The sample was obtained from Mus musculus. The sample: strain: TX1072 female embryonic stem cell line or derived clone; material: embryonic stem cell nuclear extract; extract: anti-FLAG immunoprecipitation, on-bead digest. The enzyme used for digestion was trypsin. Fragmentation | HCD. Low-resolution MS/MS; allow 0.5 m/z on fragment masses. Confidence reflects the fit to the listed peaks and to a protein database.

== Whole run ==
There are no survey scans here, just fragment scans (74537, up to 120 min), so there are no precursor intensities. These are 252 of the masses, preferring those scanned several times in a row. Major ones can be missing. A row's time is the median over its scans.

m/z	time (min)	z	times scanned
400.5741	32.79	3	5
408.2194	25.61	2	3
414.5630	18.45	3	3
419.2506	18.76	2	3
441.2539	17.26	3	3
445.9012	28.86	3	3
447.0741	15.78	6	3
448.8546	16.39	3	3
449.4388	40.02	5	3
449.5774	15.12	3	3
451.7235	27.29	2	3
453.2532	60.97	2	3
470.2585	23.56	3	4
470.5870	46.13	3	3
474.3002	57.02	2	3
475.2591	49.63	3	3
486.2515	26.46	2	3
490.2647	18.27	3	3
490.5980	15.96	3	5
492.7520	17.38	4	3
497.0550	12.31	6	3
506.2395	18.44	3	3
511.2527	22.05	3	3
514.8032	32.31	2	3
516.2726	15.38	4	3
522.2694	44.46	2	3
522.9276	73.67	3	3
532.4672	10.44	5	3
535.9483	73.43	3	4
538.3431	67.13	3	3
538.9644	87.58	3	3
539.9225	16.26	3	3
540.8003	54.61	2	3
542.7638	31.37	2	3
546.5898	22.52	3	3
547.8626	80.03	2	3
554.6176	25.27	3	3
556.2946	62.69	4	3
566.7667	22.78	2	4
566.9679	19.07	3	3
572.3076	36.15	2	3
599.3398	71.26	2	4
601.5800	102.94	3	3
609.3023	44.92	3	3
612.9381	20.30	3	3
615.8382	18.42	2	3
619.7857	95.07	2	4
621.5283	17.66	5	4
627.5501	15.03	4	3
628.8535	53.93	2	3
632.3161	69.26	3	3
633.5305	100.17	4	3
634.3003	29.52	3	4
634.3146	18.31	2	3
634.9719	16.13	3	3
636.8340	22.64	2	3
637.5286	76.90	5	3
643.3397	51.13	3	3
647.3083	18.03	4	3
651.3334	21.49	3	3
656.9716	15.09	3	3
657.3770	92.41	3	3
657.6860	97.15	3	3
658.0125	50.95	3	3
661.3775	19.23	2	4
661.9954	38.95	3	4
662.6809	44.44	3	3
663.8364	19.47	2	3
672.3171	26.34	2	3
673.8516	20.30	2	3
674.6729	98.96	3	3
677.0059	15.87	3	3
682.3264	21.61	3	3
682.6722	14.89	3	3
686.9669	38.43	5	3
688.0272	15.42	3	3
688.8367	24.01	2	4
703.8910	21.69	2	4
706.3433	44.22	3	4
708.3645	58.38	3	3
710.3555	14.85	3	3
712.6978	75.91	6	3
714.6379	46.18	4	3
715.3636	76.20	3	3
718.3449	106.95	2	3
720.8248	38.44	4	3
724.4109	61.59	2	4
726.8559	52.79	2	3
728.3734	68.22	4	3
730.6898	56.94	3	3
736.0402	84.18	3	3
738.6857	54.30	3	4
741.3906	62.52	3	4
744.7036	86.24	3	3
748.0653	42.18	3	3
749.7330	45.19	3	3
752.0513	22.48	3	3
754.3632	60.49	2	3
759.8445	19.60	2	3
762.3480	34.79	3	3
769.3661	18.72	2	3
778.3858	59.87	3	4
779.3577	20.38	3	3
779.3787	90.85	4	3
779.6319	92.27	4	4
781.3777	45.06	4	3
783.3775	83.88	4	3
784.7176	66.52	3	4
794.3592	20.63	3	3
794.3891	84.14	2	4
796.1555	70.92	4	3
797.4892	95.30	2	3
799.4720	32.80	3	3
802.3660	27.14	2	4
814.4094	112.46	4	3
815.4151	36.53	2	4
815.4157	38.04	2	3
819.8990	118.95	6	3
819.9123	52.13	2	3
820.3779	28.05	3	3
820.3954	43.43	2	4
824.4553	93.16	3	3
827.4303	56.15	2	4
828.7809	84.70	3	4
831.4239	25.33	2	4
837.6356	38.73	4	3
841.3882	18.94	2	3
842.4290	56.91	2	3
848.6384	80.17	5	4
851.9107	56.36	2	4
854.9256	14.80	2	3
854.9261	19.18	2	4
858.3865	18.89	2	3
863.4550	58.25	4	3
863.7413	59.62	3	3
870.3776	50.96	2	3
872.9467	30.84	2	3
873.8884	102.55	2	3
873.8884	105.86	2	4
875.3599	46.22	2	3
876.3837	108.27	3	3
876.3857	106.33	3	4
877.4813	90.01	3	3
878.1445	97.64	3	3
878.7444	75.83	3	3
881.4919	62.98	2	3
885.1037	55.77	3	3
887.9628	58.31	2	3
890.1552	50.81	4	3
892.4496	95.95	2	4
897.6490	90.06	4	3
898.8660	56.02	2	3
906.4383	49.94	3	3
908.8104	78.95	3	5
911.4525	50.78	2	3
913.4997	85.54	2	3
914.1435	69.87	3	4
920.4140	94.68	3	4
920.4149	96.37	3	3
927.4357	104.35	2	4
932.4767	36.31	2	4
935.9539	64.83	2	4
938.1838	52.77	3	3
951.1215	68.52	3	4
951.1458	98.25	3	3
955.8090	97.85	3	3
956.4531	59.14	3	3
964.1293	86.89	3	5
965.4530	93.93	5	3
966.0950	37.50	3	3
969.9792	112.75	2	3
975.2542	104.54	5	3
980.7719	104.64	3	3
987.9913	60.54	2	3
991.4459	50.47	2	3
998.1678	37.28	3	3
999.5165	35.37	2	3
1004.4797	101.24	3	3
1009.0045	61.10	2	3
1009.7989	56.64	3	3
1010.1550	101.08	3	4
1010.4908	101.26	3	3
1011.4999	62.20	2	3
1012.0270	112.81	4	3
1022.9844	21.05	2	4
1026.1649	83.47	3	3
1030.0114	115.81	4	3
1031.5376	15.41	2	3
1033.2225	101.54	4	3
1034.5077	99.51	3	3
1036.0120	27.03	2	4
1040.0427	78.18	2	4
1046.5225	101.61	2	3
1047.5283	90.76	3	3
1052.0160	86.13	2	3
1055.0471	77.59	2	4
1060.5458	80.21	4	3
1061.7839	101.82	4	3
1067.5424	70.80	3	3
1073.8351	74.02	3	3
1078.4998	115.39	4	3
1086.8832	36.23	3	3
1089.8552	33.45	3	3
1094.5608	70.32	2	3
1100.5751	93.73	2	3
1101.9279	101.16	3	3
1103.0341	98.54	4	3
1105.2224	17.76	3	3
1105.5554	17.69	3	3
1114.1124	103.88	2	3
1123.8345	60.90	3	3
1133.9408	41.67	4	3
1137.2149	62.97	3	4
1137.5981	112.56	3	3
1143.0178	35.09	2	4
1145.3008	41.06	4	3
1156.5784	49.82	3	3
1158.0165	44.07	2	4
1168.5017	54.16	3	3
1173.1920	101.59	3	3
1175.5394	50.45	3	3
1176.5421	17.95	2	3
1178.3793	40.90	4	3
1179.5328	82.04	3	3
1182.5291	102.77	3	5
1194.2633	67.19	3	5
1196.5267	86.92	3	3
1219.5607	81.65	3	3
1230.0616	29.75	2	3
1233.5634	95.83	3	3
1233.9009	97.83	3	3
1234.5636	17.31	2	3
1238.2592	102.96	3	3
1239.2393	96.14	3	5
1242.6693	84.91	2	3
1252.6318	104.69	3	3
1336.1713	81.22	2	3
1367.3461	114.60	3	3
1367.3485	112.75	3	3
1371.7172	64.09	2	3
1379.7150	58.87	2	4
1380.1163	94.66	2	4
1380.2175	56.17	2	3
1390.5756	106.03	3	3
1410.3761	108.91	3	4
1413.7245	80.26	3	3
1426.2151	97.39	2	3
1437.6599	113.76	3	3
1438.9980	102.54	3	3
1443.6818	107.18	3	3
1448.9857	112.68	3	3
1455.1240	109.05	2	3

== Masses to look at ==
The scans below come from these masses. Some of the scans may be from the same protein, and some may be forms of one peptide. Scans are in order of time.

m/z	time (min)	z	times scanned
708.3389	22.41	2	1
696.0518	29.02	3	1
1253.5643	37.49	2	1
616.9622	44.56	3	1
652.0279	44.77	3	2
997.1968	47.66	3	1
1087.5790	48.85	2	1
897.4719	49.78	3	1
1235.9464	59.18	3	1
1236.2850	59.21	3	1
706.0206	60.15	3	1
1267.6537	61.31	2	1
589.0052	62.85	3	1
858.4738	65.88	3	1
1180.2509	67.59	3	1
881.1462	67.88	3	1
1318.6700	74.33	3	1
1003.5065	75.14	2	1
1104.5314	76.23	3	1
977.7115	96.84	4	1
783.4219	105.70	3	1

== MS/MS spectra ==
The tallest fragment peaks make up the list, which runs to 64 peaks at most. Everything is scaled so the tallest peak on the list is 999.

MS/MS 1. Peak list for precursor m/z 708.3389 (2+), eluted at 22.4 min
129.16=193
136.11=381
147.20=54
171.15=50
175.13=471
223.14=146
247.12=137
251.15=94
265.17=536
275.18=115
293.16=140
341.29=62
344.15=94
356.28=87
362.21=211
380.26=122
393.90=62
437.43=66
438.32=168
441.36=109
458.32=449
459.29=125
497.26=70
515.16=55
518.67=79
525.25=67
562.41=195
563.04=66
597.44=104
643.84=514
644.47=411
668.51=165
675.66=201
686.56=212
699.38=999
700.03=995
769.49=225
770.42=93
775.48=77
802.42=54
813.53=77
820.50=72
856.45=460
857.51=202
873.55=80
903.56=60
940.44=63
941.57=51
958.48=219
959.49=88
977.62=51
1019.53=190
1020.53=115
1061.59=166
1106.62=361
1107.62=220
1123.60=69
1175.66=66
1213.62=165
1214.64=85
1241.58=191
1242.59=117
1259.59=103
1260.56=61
Rank 1: EYSYSTARPWR
Posterior probability: 0.99
Protein: Collagen alpha-1(XVIII) chain (Col18a1, P39061)
Matched peaks: 136.11 [imm(Y)], 175.13 [y1], 265.17 [a2], 275.18 [b2-H2O], 293.16 [b2], 344.15 [y2-NH3], 362.21 [b3-H2O], 380.26 [b3], 393.90 [y6++], 437.43 [y7++], 441.36 [y3-NH3], 458.32 [y3], 459.29 [y3 M+1], 515.16 [a4], 518.67 [y8++], 525.25 [b4-H2O], 562.41 [y9++], 597.44 [y4-NH3], 643.84 [y10++], 699.38 [precursor-H2O++], 769.49 [y6-NH3], 770.42 [y6-NH3 M+1], 802.42 [b7], 856.45 [y7-NH3], 857.51 [y7-NH3 M+1], 873.55 [y7], 940.44 [b8-H2O], 958.48 [b8], 959.49 [b8 M+1], 1019.53 [y8-NH3], 1020.53 [y8-NH3 M+1], 1123.60 [y9], 1213.62 [a10], 1241.58 [b10], 1242.59 [b10 M+1]

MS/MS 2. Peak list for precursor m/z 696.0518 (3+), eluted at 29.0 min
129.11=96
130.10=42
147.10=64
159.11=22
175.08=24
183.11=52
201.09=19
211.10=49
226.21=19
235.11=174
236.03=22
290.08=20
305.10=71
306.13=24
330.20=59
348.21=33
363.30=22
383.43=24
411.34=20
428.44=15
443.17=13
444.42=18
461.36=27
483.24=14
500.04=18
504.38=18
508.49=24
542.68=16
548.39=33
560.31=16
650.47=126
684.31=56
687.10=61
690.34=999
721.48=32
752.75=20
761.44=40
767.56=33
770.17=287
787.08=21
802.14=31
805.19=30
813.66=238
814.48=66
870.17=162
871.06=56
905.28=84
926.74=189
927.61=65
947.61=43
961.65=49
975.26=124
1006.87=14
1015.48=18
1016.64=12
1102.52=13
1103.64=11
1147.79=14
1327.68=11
Rank 1: HPLLSPGGPQSPLRGSTGSLK
Posterior probability: 0.99
Protein: Calmodulin-regulated spectrin-associated protein 3 (Camsap3, Q80VC9)
Matched peaks: 129.11 [y1-H2O], 147.10 [y1], 235.11 [b2], 348.21 [b3], 461.36 [b4], 508.49 [y10++], 548.39 [b5], 650.47 [y20+++], 690.34 [precursor-H2O+++], 721.48 [y15++], 770.17 [y16++], 813.66 [y17++], 870.17 [y18++], 905.28 [b19-H2O++], 926.74 [y19++], 961.65 [b20-H2O++], 975.26 [y20++], 1102.52 [y11], 1103.64 [y11 M+1], 1327.68 [y13]

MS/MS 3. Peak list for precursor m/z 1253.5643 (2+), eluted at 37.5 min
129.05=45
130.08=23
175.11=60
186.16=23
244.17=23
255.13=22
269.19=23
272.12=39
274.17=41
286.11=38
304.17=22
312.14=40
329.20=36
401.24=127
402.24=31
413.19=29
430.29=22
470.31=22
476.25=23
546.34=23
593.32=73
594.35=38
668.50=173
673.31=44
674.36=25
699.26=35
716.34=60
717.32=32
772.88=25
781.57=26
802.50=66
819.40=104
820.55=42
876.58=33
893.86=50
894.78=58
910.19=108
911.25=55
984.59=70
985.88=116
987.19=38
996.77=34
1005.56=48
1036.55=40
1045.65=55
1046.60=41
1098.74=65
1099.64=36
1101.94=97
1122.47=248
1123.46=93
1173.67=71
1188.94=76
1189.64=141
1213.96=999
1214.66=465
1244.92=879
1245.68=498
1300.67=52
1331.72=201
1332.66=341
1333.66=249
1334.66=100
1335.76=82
Rank 1: ERDWENGSNASSPASVPEYTGPR
Posterior probability: 0.99
Protein: Calmodulin-regulated spectrin-associated protein 3 (Camsap3, Q80VC9)
Matched peaks: 175.11 [y1], 255.13 [y2-NH3], 269.19 [b2-NH3], 272.12 [y2], 286.11 [b2], 312.14 [y3-NH3], 329.20 [y3], 401.24 [b3], 402.24 [b3 M+1], 413.19 [y4-NH3], 430.29 [y4], 593.32 [y5], 594.35 [y5 M+1], 699.26 [b5-NH3], 716.34 [b5], 717.32 [b5 M+1], 819.40 [y7], 820.55 [y7 M+1], 1005.56 [y9], 1101.94 [y21-H2O++], 1173.67 [y11], 1244.92 [precursor-H2O++]

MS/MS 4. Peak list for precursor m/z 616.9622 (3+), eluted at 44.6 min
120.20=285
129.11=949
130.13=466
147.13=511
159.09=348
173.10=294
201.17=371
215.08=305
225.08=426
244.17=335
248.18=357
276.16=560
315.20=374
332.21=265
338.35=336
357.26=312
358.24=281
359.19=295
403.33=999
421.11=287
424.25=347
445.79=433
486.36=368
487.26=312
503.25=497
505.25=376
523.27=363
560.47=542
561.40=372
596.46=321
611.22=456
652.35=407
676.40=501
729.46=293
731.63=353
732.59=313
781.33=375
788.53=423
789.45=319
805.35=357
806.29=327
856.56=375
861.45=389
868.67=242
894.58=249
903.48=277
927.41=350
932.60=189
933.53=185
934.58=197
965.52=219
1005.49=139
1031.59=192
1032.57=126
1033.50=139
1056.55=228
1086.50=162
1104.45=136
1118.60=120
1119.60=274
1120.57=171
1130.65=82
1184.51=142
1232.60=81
Rank 1: EEVELQM(+15.99)SSQPSTAPAK picked at isotope +1
Posterior probability: 0.60
Other candidates: AATENSENDITMQSLPK (confidence 0.10)
The fragments do not clearly separate these candidates.
Protein: Developmental pluripotency-associated protein 4 (Dppa4, Q8CCG4), if the peptide is right
Matched peaks (top candidate): 129.11 [y1-H2O], 147.13 [y1], 244.17 [y5++ or b4++], 315.20 [y3], 731.63 [b13++]

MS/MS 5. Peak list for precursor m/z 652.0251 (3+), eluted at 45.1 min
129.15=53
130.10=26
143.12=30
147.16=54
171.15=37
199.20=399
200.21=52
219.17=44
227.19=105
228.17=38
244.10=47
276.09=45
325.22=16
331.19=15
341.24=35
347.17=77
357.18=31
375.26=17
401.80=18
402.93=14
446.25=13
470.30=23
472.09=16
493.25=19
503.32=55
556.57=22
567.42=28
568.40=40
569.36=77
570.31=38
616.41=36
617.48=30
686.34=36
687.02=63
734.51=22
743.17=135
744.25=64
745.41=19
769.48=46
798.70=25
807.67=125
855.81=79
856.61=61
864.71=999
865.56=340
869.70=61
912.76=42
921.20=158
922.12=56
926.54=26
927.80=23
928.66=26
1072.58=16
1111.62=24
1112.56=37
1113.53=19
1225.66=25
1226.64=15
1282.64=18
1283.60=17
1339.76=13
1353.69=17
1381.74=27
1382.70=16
Rank 1: LINELNEREVQLGVAEK
Posterior probability: 0.99
Protein: RNA-binding motif protein, X-linked 2 (Rbmx2, Q8R0F5)
Matched peaks: 129.15 [y1-H2O], 147.16 [y1], 199.20 [a2], 227.19 [b2], 276.09 [y2], 341.24 [b3], 347.17 [y3], 446.25 [y4], 470.30 [b4], 503.32 [y5], 616.41 [y6], 686.34 [y12++], 743.17 [y13++], 807.67 [y14++], 864.71 [y15++], 921.20 [y16++]

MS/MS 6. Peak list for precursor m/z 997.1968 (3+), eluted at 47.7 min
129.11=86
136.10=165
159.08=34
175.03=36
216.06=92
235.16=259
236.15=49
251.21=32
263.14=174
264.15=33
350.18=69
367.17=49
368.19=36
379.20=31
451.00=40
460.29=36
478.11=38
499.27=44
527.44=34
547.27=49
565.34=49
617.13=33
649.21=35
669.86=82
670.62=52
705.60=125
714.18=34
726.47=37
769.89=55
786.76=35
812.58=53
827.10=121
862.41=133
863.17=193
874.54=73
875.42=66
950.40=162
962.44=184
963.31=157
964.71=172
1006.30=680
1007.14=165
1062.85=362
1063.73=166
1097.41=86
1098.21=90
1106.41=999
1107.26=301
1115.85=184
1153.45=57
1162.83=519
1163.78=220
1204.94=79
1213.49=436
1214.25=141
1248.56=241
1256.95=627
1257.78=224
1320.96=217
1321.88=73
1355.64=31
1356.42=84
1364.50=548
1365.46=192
Rank 1: VYSQSTLSLSTVANEAPNNLGVKRPTSR
Posterior probability: 0.99
Protein: Calmodulin-regulated spectrin-associated protein 3 (Camsap3, Q80VC9)
Matched peaks: 136.10 [imm(Y)], 175.03 [y1], 235.16 [a2], 263.14 [b2], 350.18 [b3], 451.00 [y8++], 478.11 [b4], 547.27 [b5-H2O], 565.34 [b5], 649.21 [b6-NH3], 705.60 [y13++], 827.10 [y15++], 862.41 [y16++], 962.44 [y18++ or b9-NH3], 1006.30 [y19++], 1062.85 [y20++], 1106.41 [y21++], 1162.83 [y22++], 1213.49 [y23++], 1248.56 [b12-H2O], 1256.95 [y24++], 1320.96 [y25++], 1364.50 [y26++]

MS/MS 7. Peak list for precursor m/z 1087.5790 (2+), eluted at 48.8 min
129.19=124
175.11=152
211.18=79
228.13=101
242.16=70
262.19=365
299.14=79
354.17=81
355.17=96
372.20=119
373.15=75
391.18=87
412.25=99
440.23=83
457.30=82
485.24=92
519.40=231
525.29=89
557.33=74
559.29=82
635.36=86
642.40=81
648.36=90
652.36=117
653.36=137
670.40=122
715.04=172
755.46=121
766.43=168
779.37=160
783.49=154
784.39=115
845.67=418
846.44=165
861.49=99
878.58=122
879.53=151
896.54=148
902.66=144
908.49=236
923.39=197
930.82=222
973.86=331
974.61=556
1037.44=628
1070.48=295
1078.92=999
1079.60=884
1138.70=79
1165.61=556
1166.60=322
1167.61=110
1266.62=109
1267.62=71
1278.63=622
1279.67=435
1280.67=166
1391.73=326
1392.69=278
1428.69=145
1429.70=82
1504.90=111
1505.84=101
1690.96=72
Rank 1: LNSGLGQLILKEEMEKESR
Posterior probability: 0.99
Protein: Actin-binding LIM protein 1 (Ablim1, Q8K4G5)
Matched peaks: 175.11 [y1], 211.18 [b2-NH3], 228.13 [b2], 262.19 [y2], 354.17 [b4-H2O], 355.17 [b4-NH3], 372.20 [b4], 391.18 [y3], 457.30 [a5], 485.24 [b5], 519.40 [y4], 525.29 [b6-NH3], 642.40 [a7], 648.36 [y5], 652.36 [b7-H2O], 653.36 [b7-NH3], 670.40 [b7], 755.46 [a8], 766.43 [b8-NH3], 779.37 [y6], 783.49 [b8], 845.67 [y14++], 878.58 [b9-H2O], 879.53 [b9-NH3], 896.54 [b9], 908.49 [y7], 930.82 [y16++], 973.86 [y17++], 1037.44 [y8], 1078.92 [precursor-H2O++], 1165.61 [y9], 1166.60 [y9 M+1], 1266.62 [b12], 1267.62 [b12 M+1], 1278.63 [y10], 1279.67 [y10 M+1], 1391.73 [y11], 1392.69 [y11 M+1], 1504.90 [y12], 1505.84 [y12 M+1]

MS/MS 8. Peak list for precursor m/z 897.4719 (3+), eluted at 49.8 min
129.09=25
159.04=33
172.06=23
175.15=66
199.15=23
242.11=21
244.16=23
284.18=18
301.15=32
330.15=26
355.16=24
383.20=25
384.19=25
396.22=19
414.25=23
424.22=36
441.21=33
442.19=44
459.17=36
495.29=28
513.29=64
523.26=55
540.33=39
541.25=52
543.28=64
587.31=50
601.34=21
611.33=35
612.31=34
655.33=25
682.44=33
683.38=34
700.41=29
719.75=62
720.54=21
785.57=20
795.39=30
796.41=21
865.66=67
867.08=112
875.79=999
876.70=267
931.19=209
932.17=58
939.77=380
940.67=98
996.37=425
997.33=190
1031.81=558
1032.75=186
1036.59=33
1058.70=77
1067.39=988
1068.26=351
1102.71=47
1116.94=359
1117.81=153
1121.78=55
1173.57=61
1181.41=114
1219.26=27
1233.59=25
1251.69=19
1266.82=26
Rank 1: GTGNEVAALQPPLVQLHEGSPYTRR
Posterior probability: 0.90
Protein: Collagen alpha-1(XVIII) chain (Col18a1, P39061)
Matched peaks: 159.04 [b2], 175.15 [y1], 330.15 [b4], 414.25 [y3-H2O], 441.21 [b5-H2O], 442.19 [b5-NH3], 459.17 [b5], 540.33 [b6-H2O], 541.25 [b6-NH3], 611.33 [b7-H2O], 683.38 [b8-NH3], 700.41 [b8], 875.79 [y15++], 939.77 [y16++], 996.37 [y17++], 1031.81 [y18++], 1067.39 [y19++], 1102.71 [y9], 1116.94 [y20++], 1181.41 [y21++], 1266.82 [y23++]

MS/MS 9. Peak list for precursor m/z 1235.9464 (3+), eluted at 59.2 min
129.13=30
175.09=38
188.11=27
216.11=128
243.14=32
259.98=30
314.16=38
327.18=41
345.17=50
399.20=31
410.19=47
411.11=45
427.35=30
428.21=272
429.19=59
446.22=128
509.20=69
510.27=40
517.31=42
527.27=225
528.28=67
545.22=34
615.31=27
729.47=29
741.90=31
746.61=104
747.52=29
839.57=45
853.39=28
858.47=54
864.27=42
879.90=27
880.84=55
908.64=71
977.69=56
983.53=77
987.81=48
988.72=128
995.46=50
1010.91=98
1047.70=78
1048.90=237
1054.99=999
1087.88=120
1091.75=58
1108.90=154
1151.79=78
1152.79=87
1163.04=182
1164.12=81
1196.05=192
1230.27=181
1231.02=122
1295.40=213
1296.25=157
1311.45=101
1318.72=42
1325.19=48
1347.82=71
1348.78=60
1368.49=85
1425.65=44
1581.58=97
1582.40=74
Rank 1: NTETVPSQNNSGSSSPVFNFRHPLLSPGGPQSPLR
Posterior probability: 0.99
Protein: Calmodulin-regulated spectrin-associated protein 3 (Camsap3, Q80VC9)
Matched peaks: 175.09 [y1], 188.11 [a2], 216.11 [b2], 327.18 [b3-H2O], 345.17 [b3], 428.21 [b4-H2O], 446.22 [b4], 517.31 [a5], 527.27 [b5-H2O], 545.22 [b5], 729.47 [b7], 995.46 [y10], 1010.91 [y18++], 1048.90 [y30-H2O+++ or y30-NH3+++], 1054.99 [y30+++], 1087.88 [y31+++], 1108.90 [y20++], 1196.05 [y22++], 1311.45 [y25++], 1318.72 [y13], 1368.49 [y26++], 1581.58 [y30++]

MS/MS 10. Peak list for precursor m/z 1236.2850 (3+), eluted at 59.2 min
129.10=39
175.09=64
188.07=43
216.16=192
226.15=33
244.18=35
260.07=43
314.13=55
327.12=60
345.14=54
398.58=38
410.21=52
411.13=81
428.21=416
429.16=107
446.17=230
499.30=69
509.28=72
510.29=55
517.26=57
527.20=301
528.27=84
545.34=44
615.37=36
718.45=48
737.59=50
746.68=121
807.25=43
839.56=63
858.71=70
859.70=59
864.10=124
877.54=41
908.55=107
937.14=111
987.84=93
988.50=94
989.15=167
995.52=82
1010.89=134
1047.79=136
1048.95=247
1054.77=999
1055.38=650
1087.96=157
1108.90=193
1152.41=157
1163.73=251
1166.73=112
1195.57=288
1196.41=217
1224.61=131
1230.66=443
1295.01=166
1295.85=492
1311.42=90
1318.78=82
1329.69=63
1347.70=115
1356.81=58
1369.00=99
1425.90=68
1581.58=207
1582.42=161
Rank 1: NTETVPSQNNSGSSSPVFNFRHPLLSPGGPQSPLR picked at isotope +1
Posterior probability: 0.50
Other candidates: NTETVPSQ(+0.98)NNSGSSSPVFNFRHPLLSPGGPQSPLR (confidence 0.15); NTETVPSQNN(+0.98)SGSSSPVFNFRHPLLSPGGPQSPLR (confidence 0.15)
Protein: Calmodulin-regulated spectrin-associated protein 3 (Camsap3, Q80VC9), if the peptide is right
Matched peaks (top candidate): 175.09 [y1], 188.07 [a2], 216.16 [b2], 327.12 [b3-H2O], 345.14 [b3], 428.21 [b4-H2O], 429.16 [b4-H2O M+1], 446.17 [b4], 517.26 [a5], 527.20 [b5-H2O], 528.27 [b5-H2O M+1], 545.34 [b5], 615.37 [b12++], 737.59 [y7-NH3], 908.55 [y9], 937.14 [y17++], 995.52 [y10], 1010.89 [y18++], 1047.79 [b20++], 1054.77 [y30+++], 1087.96 [y31+++], 1108.90 [y20++ or y11], 1152.41 [y21++], 1195.57 [y22++], 1311.42 [y25++], 1318.78 [y13], 1581.58 [y30++]

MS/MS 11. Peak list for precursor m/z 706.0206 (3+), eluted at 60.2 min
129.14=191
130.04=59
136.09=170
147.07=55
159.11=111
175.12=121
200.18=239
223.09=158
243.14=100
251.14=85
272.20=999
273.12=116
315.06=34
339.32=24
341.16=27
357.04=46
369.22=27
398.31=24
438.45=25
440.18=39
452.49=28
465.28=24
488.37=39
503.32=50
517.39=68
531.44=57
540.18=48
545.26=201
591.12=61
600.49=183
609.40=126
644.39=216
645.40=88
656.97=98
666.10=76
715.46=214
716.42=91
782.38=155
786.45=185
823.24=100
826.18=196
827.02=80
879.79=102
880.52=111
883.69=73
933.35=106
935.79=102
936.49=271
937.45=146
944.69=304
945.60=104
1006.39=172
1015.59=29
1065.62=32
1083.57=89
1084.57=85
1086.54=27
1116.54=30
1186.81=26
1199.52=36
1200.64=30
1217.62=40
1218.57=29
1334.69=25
Rank 1: IETDHWPGPPSLAAVGTDPR
Posterior probability: 0.99
Protein: Actin-binding LIM protein 1 (Ablim1, Q8K4G5)
Matched peaks: 159.11 [imm(W)], 175.12 [y1], 243.14 [b2], 272.20 [y2], 369.22 [y3-H2O], 440.18 [b7++], 488.37 [y4], 517.39 [b9++], 545.26 [y5], 591.12 [y12++], 600.49 [b11-H2O++], 609.40 [b11++], 644.39 [y6], 645.40 [y6 M+1], 656.97 [b12-H2O++], 666.10 [b12++], 715.46 [y7], 716.42 [y7 M+1], 782.38 [b6], 786.45 [y8], 936.49 [b8], 1015.59 [b9-H2O], 1065.62 [y11-H2O], 1083.57 [y11], 1199.52 [b11-H2O], 1200.64 [b11-H2O M+1], 1217.62 [b11], 1218.57 [b11 M+1], 1334.69 [y14]

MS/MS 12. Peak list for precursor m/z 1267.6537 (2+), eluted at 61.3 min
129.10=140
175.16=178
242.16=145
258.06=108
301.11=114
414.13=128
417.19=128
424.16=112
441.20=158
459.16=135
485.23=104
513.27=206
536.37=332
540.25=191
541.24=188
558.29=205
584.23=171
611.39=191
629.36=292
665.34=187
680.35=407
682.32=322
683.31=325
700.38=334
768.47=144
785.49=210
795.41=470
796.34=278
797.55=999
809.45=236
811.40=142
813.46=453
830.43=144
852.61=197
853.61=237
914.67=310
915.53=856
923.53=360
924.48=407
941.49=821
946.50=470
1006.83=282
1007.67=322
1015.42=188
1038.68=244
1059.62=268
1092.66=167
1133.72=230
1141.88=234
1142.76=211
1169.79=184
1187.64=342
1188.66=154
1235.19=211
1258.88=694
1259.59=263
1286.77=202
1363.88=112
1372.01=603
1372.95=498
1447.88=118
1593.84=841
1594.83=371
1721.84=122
Against scan 8, the neutral mass is about 156.10 Da lighter. Recurring here: scan 8's b5, b8 and y1. Shifted by that mass, divided by the ion's charge: scan 8's y9 to 946.50 (y8 here), y15++ to 797.55 (y14++ here).
Rank 1: GTGNEVAALQPPLVQLHEGSPYTR
Posterior probability: 0.99
Protein: Collagen alpha-1(XVIII) chain (Col18a1, P39061)
Matched peaks: 175.16 [y1], 441.20 [b5-H2O], 459.16 [b5], 536.37 [y4], 540.25 [b6-H2O], 558.29 [b6], 611.39 [b7-H2O], 629.36 [b7], 680.35 [y6], 682.32 [b8-H2O], 683.31 [b8-NH3], 700.38 [b8], 785.49 [a9], 795.41 [b9-H2O], 797.55 [y14++], 809.45 [y7], 813.46 [b9], 852.61 [y15-H2O++], 923.53 [b10-H2O], 924.48 [b10-NH3], 941.49 [b10], 946.50 [y8], 1038.68 [b11 or y19++], 1059.62 [y9], 1187.64 [y10], 1188.66 [y10 M+1], 1258.88 [precursor-H2O++], 1286.77 [y11], 1447.88 [a15], 1593.84 [y14], 1594.83 [y14 M+1], 1721.84 [y15]

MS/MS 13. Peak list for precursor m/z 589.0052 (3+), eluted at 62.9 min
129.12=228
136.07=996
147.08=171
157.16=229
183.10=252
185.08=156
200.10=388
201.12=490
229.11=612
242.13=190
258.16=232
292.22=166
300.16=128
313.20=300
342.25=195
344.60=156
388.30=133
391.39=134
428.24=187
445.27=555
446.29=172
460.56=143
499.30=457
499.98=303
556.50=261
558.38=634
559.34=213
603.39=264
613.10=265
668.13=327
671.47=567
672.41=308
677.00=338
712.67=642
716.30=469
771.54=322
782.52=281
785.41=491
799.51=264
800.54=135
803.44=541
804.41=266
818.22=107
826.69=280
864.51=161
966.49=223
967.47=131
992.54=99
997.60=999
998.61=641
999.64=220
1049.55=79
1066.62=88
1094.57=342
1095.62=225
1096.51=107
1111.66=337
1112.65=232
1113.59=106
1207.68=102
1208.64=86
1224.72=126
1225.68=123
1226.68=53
Rank 1: IDIAQLNPEALGNIRK
Posterior probability: 0.99
Protein: Borealin (Cdca8, Q8BHX3)
Matched peaks: 129.12 [y1-H2O], 147.08 [y1], 201.12 [a2], 229.11 [b2], 342.25 [b3], 499.30 [y9++], 556.50 [y10++], 613.10 [y11++], 677.00 [y12++], 712.67 [y13++], 771.54 [y7], 826.69 [y15++], 997.60 [y9], 998.61 [y9 M+1], 1111.66 [y10], 1112.65 [y10 M+1], 1224.72 [y11], 1225.68 [y11 M+1]

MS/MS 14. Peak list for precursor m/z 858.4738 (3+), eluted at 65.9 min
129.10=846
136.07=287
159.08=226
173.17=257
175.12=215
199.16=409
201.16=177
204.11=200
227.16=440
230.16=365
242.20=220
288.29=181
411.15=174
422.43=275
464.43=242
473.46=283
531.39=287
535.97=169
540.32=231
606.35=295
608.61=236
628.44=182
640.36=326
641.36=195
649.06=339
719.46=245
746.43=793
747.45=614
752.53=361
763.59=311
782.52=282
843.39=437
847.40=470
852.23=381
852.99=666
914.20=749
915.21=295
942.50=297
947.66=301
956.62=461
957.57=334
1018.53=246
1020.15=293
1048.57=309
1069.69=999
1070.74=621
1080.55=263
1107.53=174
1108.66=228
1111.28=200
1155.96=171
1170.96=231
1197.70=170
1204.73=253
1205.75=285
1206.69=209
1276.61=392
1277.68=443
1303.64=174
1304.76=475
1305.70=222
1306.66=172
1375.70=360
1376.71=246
Rank 1: TIRYPDPLIKVNDTVQISLDSGK picked at isotope +1
Posterior probability: 0.99
Protein: a variant or close relative of Small ribosomal subunit protein eS4 (Rps4x, P62702)
Matched peaks: 129.10 [y1-H2O], 136.07 [imm(Y)], 204.11 [y2], 422.43 [b7++], 606.35 [y6], 649.06 [b11++], 719.46 [y7], 746.43 [b6], 752.53 [y14++], 763.59 [b13++], 843.39 [b7], 847.40 [y8], 852.23 [precursor-H2O+++], 914.20 [y17++], 956.62 [b8], 957.57 [b8 M+1], 1018.53 [b18-H2O++], 1020.15 [y19++], 1069.69 [b9], 1070.74 [b9 M+1], 1197.70 [b10], 1204.73 [b22-H2O++], 1276.61 [y12], 1375.70 [y13], 1376.71 [y13 M+1]

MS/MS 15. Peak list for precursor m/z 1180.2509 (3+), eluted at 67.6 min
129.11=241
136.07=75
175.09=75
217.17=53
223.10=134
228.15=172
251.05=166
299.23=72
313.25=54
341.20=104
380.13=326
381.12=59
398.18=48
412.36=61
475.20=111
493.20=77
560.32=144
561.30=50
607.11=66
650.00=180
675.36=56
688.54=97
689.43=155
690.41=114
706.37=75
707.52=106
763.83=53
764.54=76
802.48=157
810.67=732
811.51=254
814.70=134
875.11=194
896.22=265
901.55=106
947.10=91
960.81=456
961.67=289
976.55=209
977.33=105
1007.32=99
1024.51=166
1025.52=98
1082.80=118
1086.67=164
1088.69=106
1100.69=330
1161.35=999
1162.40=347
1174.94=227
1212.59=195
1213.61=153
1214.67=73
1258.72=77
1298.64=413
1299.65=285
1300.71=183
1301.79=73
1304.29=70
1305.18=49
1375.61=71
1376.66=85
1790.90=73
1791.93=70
Rank 1: VKAIYDIERPDLITYEPFYTSGYEDKQER
Posterior probability: 0.99
Protein: Actin-binding LIM protein 1 (Ablim1, Q8K4G5)
Matched peaks: 136.07 [imm(Y)], 175.09 [y1], 228.15 [b2], 299.23 [b3], 412.36 [b4], 560.32 [y4], 561.30 [y4 M+1], 607.11 [y10++], 675.36 [y5], 688.54 [y11++], 707.52 [b12++], 763.83 [b13++], 810.67 [y13++], 814.70 [b14++], 875.11 [y14++], 896.22 [b15++], 960.81 [b16++], 1007.32 [y16++ or y8-NH3], 1024.51 [y8], 1025.52 [y8 M+1], 1082.80 [b18++], 1088.69 [b9], 1212.59 [y10], 1213.61 [y10 M+1], 1304.29 [y21++], 1375.61 [y11], 1790.90 [b15], 1791.93 [b15 M+1]

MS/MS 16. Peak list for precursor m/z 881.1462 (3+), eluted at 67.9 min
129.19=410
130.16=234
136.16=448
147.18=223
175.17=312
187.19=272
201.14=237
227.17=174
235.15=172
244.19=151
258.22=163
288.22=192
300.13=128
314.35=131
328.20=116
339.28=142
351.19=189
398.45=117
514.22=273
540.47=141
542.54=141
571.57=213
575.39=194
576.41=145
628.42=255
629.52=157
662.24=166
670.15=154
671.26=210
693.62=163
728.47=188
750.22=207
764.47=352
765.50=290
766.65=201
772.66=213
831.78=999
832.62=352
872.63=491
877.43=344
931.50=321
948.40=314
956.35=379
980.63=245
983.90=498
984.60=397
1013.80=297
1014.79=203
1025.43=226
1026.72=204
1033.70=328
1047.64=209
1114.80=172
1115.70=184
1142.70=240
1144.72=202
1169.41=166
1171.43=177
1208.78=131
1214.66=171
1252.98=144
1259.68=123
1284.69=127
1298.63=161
Rank 1: ADRDITEINNLTAEAIQTPLKSVK picked at isotope +1
Posterior probability: 0.99
Protein: Borealin (Cdca8, Q8BHX3)
Matched peaks: 129.19 [y1-H2O], 147.18 [y1], 187.19 [b2], 571.57 [b5], 628.42 [b11++], 670.15 [b12-H2O++], 693.62 [y13++], 750.22 [y14++], 772.66 [y7], 1013.80 [y9], 1014.79 [y9 M+1], 1142.70 [b10], 1284.69 [y12]

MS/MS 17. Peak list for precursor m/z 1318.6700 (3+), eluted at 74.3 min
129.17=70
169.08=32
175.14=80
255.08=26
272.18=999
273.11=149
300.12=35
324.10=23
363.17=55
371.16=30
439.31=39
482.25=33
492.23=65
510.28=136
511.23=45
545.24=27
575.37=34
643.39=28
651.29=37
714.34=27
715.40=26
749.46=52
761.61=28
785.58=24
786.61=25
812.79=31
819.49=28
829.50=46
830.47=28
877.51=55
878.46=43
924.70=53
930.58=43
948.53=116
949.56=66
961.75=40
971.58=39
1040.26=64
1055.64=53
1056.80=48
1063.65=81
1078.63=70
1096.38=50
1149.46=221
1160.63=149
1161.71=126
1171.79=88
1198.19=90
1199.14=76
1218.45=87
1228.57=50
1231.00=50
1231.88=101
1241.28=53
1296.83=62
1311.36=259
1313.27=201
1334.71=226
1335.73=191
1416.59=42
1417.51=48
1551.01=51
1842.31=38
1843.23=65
Against scan 11, this peptide measures about 1837.95 Da heavier. The peaks in common include scan 11's y1, y2, y5 and y14.
Rank 1: FSKFPAAQAPDPNEIPKIETDHWPGPPSLAAVGTDPR
Posterior probability: 0.90
Protein: Actin-binding LIM protein 1 (Ablim1, Q8K4G5)
Matched peaks: 175.14 [y1], 272.18 [y2], 363.17 [b3], 439.31 [b8++], 482.25 [a4], 492.23 [b4-H2O], 510.28 [b4], 511.23 [b4 M+1], 545.24 [y5], 749.46 [b7], 829.50 [y16++], 877.51 [b8], 930.58 [b9-H2O], 948.53 [b9], 949.56 [b9 M+1], 1063.65 [y30-NH3+++ or y30-H2O+++], 1149.46 [b21++], 1160.63 [b11], 1161.71 [b11 M+1], 1198.19 [y34+++], 1334.71 [y14], 1335.73 [y14 M+1]

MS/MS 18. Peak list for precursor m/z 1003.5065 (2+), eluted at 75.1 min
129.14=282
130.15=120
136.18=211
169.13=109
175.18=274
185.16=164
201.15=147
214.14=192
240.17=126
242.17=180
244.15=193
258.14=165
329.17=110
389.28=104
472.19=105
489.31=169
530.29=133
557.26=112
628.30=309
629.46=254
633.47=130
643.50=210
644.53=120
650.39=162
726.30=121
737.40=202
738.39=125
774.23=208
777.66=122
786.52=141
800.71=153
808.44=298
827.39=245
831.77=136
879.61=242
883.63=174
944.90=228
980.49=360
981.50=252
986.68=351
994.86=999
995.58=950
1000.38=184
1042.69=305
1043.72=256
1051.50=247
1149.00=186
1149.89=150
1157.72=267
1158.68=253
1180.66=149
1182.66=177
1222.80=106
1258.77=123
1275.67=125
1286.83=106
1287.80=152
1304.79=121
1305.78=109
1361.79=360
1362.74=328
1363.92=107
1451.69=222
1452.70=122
Rank 1: QLCDNAGFDATNILNKLR
Posterior probability: 0.99
Protein: T-complex protein 1 subunit eta (Cct7, P80313)
Matched peaks: 175.18 [y1], 214.14 [a2], 242.17 [b2], 530.29 [y4], 557.26 [b5-NH3], 628.30 [b6-NH3], 643.50 [y5], 774.23 [y14++], 831.77 [y15++], 994.86 [precursor-H2O++], 1042.69 [y9], 1043.72 [y9 M+1], 1157.72 [y10], 1287.80 [y11-NH3], 1304.79 [y11], 1305.78 [y11 M+1], 1361.79 [y12], 1362.74 [y12 M+1]

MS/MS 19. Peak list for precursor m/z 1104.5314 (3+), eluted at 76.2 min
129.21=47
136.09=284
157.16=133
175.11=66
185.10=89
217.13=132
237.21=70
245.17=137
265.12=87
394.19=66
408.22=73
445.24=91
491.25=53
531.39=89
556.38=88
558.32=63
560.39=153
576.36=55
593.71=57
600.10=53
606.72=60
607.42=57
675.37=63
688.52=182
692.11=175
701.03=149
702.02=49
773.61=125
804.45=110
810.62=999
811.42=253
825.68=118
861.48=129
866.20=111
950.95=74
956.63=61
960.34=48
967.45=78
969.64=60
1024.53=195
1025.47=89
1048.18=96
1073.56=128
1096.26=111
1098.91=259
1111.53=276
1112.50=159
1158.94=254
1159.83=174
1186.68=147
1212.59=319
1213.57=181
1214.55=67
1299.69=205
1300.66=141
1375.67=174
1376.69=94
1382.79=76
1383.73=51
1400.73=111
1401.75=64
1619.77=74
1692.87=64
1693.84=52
Compared with scan 15, the neutral mass is about 227.16 Da lighter. The peaks in common include scan 15's y4, y5, y8, y10, y10++, y11, y11++ and y13++. Moved by the same mass, divided by the ion's charge: scan 15's b4 to 185.10 (b2 here), b9 to 861.48 (b7 here), b12++ to 593.71 (b10++ here), b14++ to 701.03 (b12++ here).
Rank 1: AIYDIERPDLITYEPFYTSGYEDKQER
Posterior probability: 0.99
Protein: Actin-binding LIM protein 1 (Ablim1, Q8K4G5)
Matched peaks: 136.09 [imm(Y)], 157.16 [a2 or y1-H2O], 175.11 [y1], 185.10 [b2], 445.24 [b4-H2O], 556.38 [y9++], 558.32 [b5-H2O], 560.39 [y4], 576.36 [b5], 593.71 [b10++], 606.72 [y10++], 675.37 [y5], 688.52 [y11++], 701.03 [b12++], 773.61 [b13-H2O++], 804.45 [y6], 810.62 [y13++], 861.48 [b7], 956.63 [y15++], 967.45 [y7], 1024.53 [y8], 1025.47 [y8 M+1], 1073.56 [b9], 1098.91 [precursor-H2O+++], 1111.53 [y9], 1112.50 [y9 M+1], 1186.68 [b10], 1212.59 [y10], 1213.57 [y10 M+1], 1299.69 [b11], 1300.66 [b11 M+1], 1375.67 [y11], 1382.79 [b12-H2O], 1400.73 [b12], 1401.75 [b12 M+1], 1619.77 [y13], 1692.87 [b14], 1693.84 [b14 M+1]

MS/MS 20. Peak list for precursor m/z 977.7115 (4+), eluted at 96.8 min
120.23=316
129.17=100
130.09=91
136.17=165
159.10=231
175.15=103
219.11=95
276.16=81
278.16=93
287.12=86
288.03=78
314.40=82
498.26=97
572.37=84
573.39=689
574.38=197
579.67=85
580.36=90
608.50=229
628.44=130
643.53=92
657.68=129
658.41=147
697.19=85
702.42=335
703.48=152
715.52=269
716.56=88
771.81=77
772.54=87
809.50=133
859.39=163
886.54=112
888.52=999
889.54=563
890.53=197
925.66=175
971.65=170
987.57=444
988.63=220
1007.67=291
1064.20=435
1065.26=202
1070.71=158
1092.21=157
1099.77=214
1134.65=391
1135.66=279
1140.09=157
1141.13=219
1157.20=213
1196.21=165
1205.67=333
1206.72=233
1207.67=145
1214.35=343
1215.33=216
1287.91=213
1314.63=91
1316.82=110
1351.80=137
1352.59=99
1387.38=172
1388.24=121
Rank 1: ARHAQGGMWYGVDINNENIADNFQAFVWEPAMVR picked at isotope +1
Posterior probability: 0.65
Other candidates: ARHAQGGMWYGVDINN(+0.98)ENIADNFQAFVWEPAMVR (confidence 0.10); ARHAQGGMWYGVDIN(+0.98)NENIADNFQAFVWEPAMVR (confidence 0.10)
Protein: T-complex protein 1 subunit eta (Cct7, P80313)
Matched peaks (top candidate): 120.23 [imm(F)], 136.17 [imm(Y)], 159.10 [imm(W)], 175.15 [y1], 498.26 [b9++], 573.39 [y5], 574.38 [y5 M+1], 608.50 [b11++], 702.42 [y6], 703.48 [y6 M+1], 715.52 [b13++], 809.50 [b8], 888.52 [y7], 889.54 [y7 M+1], 987.57 [y8], 988.63 [y8 M+1], 1007.67 [b18++], 1064.20 [b19++], 1099.77 [b20++], 1134.65 [y9], 1135.66 [y9 M+1], 1157.20 [b21++], 1205.67 [y10], 1206.72 [y10 M+1], 1214.35 [b22++], 1287.91 [b23++], 1314.63 [b12], 1351.80 [b24++], 1387.38 [b25++]

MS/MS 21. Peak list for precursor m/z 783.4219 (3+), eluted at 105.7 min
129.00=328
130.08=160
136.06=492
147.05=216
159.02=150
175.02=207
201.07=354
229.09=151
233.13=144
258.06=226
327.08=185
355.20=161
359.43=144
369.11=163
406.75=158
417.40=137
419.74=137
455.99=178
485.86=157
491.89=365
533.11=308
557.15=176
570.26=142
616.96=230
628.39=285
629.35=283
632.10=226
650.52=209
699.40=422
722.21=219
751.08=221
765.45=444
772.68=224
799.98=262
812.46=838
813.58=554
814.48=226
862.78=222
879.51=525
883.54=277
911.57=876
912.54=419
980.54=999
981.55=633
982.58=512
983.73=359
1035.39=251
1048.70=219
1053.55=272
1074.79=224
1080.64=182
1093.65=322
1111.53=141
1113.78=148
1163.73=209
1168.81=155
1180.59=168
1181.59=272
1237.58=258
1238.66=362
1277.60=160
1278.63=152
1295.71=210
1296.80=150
Rank 1: NLRSDLLVAADSITNTMSSLVK
Posterior probability: 0.99
Protein: Dystrobrevin alpha (Dtna, Q9D2N4)
Matched peaks: 147.05 [y1], 359.43 [y3], 406.75 [b7++], 491.89 [b9++], 628.39 [b12++], 699.40 [b6], 765.45 [y7], 812.46 [b7], 813.58 [b7 M+1], 879.51 [y8], 883.54 [a8], 911.57 [b8], 912.54 [b8 M+1], 980.54 [y9], 981.55 [y9 M+1], 1053.55 [b10], 1093.65 [y10], 1180.59 [y11], 1295.71 [y12], 1296.80 [y12 M+1]

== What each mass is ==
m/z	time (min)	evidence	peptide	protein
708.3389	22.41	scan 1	EYSYSTARPWR	Col18a1
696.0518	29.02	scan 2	HPLLSPGGPQSPLRGSTGSLK	Camsap3
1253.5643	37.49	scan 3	ERDWENGSNASSPASVPEYTGPR	Camsap3
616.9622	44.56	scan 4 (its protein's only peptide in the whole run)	EEVELQM(+15.99)SSQPSTAPAK picked at isotope +1 (uncertain)	Dppa4, if the peptide is right (rests on one peptide)
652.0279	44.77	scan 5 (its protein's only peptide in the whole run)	LINELNEREVQLGVAEK	Rbmx2 (rests on one peptide)
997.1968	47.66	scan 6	VYSQSTLSLSTVANEAPNNLGVKRPTSR	Camsap3
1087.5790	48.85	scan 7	LNSGLGQLILKEEMEKESR	Ablim1
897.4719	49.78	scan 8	GTGNEVAALQPPLVQLHEGSPYTRR	Col18a1
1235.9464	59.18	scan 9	NTETVPSQNNSGSSSPVFNFRHPLLSPGGPQSPLR	Camsap3
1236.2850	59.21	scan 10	NTETVPSQNNSGSSSPVFNFRHPLLSPGGPQSPLR picked at isotope +1 (only a guess)	Camsap3, if the peptide is right
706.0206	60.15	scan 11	IETDHWPGPPSLAAVGTDPR	Ablim1
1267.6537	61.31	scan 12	GTGNEVAALQPPLVQLHEGSPYTR	Col18a1
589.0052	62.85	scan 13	IDIAQLNPEALGNIRK	Cdca8
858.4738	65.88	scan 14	TIRYPDPLIKVNDTVQISLDSGK picked at isotope +1	a variant or close relative of Rps4x
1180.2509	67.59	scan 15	VKAIYDIERPDLITYEPFYTSGYEDKQER	Ablim1
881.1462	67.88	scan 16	ADRDITEINNLTAEAIQTPLKSVK picked at isotope +1	Cdca8
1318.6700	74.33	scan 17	FSKFPAAQAPDPNEIPKIETDHWPGPPSLAAVGTDPR	Ablim1
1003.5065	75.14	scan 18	QLCDNAGFDATNILNKLR	Cct7
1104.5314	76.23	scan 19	AIYDIERPDLITYEPFYTSGYEDKQER	Ablim1
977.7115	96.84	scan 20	ARHAQGGMWYGVDINNENIADNFQAFVWEPAMVR picked at isotope +1 (modification uncertain)	Cct7
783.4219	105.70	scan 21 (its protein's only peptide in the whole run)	NLRSDLLVAADSITNTMSSLVK	Dtna (rests on one peptide)

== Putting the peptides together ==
- Scans 1, 8 and 12: 3 peptides of Collagen alpha-1(XVIII) chain (Col18a1, P39061). These scans cover residues 1515-1550 of its 1774 residues.
- Scans 2, 3, 6 and 9: 4 peptides of Calmodulin-regulated spectrin-associated protein 3 (Camsap3, Q80VC9). These scans cover residues 337-378, 1047-1074 and 1092-1114 of its 1252 residues. Scan 10 may belong here too.
- Scans 7, 11, 15, 17 and 19: 5 peptides of Actin-binding LIM protein 1 (Ablim1, Q8K4G5). These scans cover residues 436-464, 631-667 and 694-712 of its 861 residues.
- Scans 13 and 16: 2 peptides of Borealin (Cdca8, Q8BHX3). These scans cover residues 89-112 and 258-273 of its 289 residues.
- Scans 18 and 20: 2 peptides of T-complex protein 1 subunit eta (Cct7, P80313). These scans cover residues 448-499 of its 544 residues.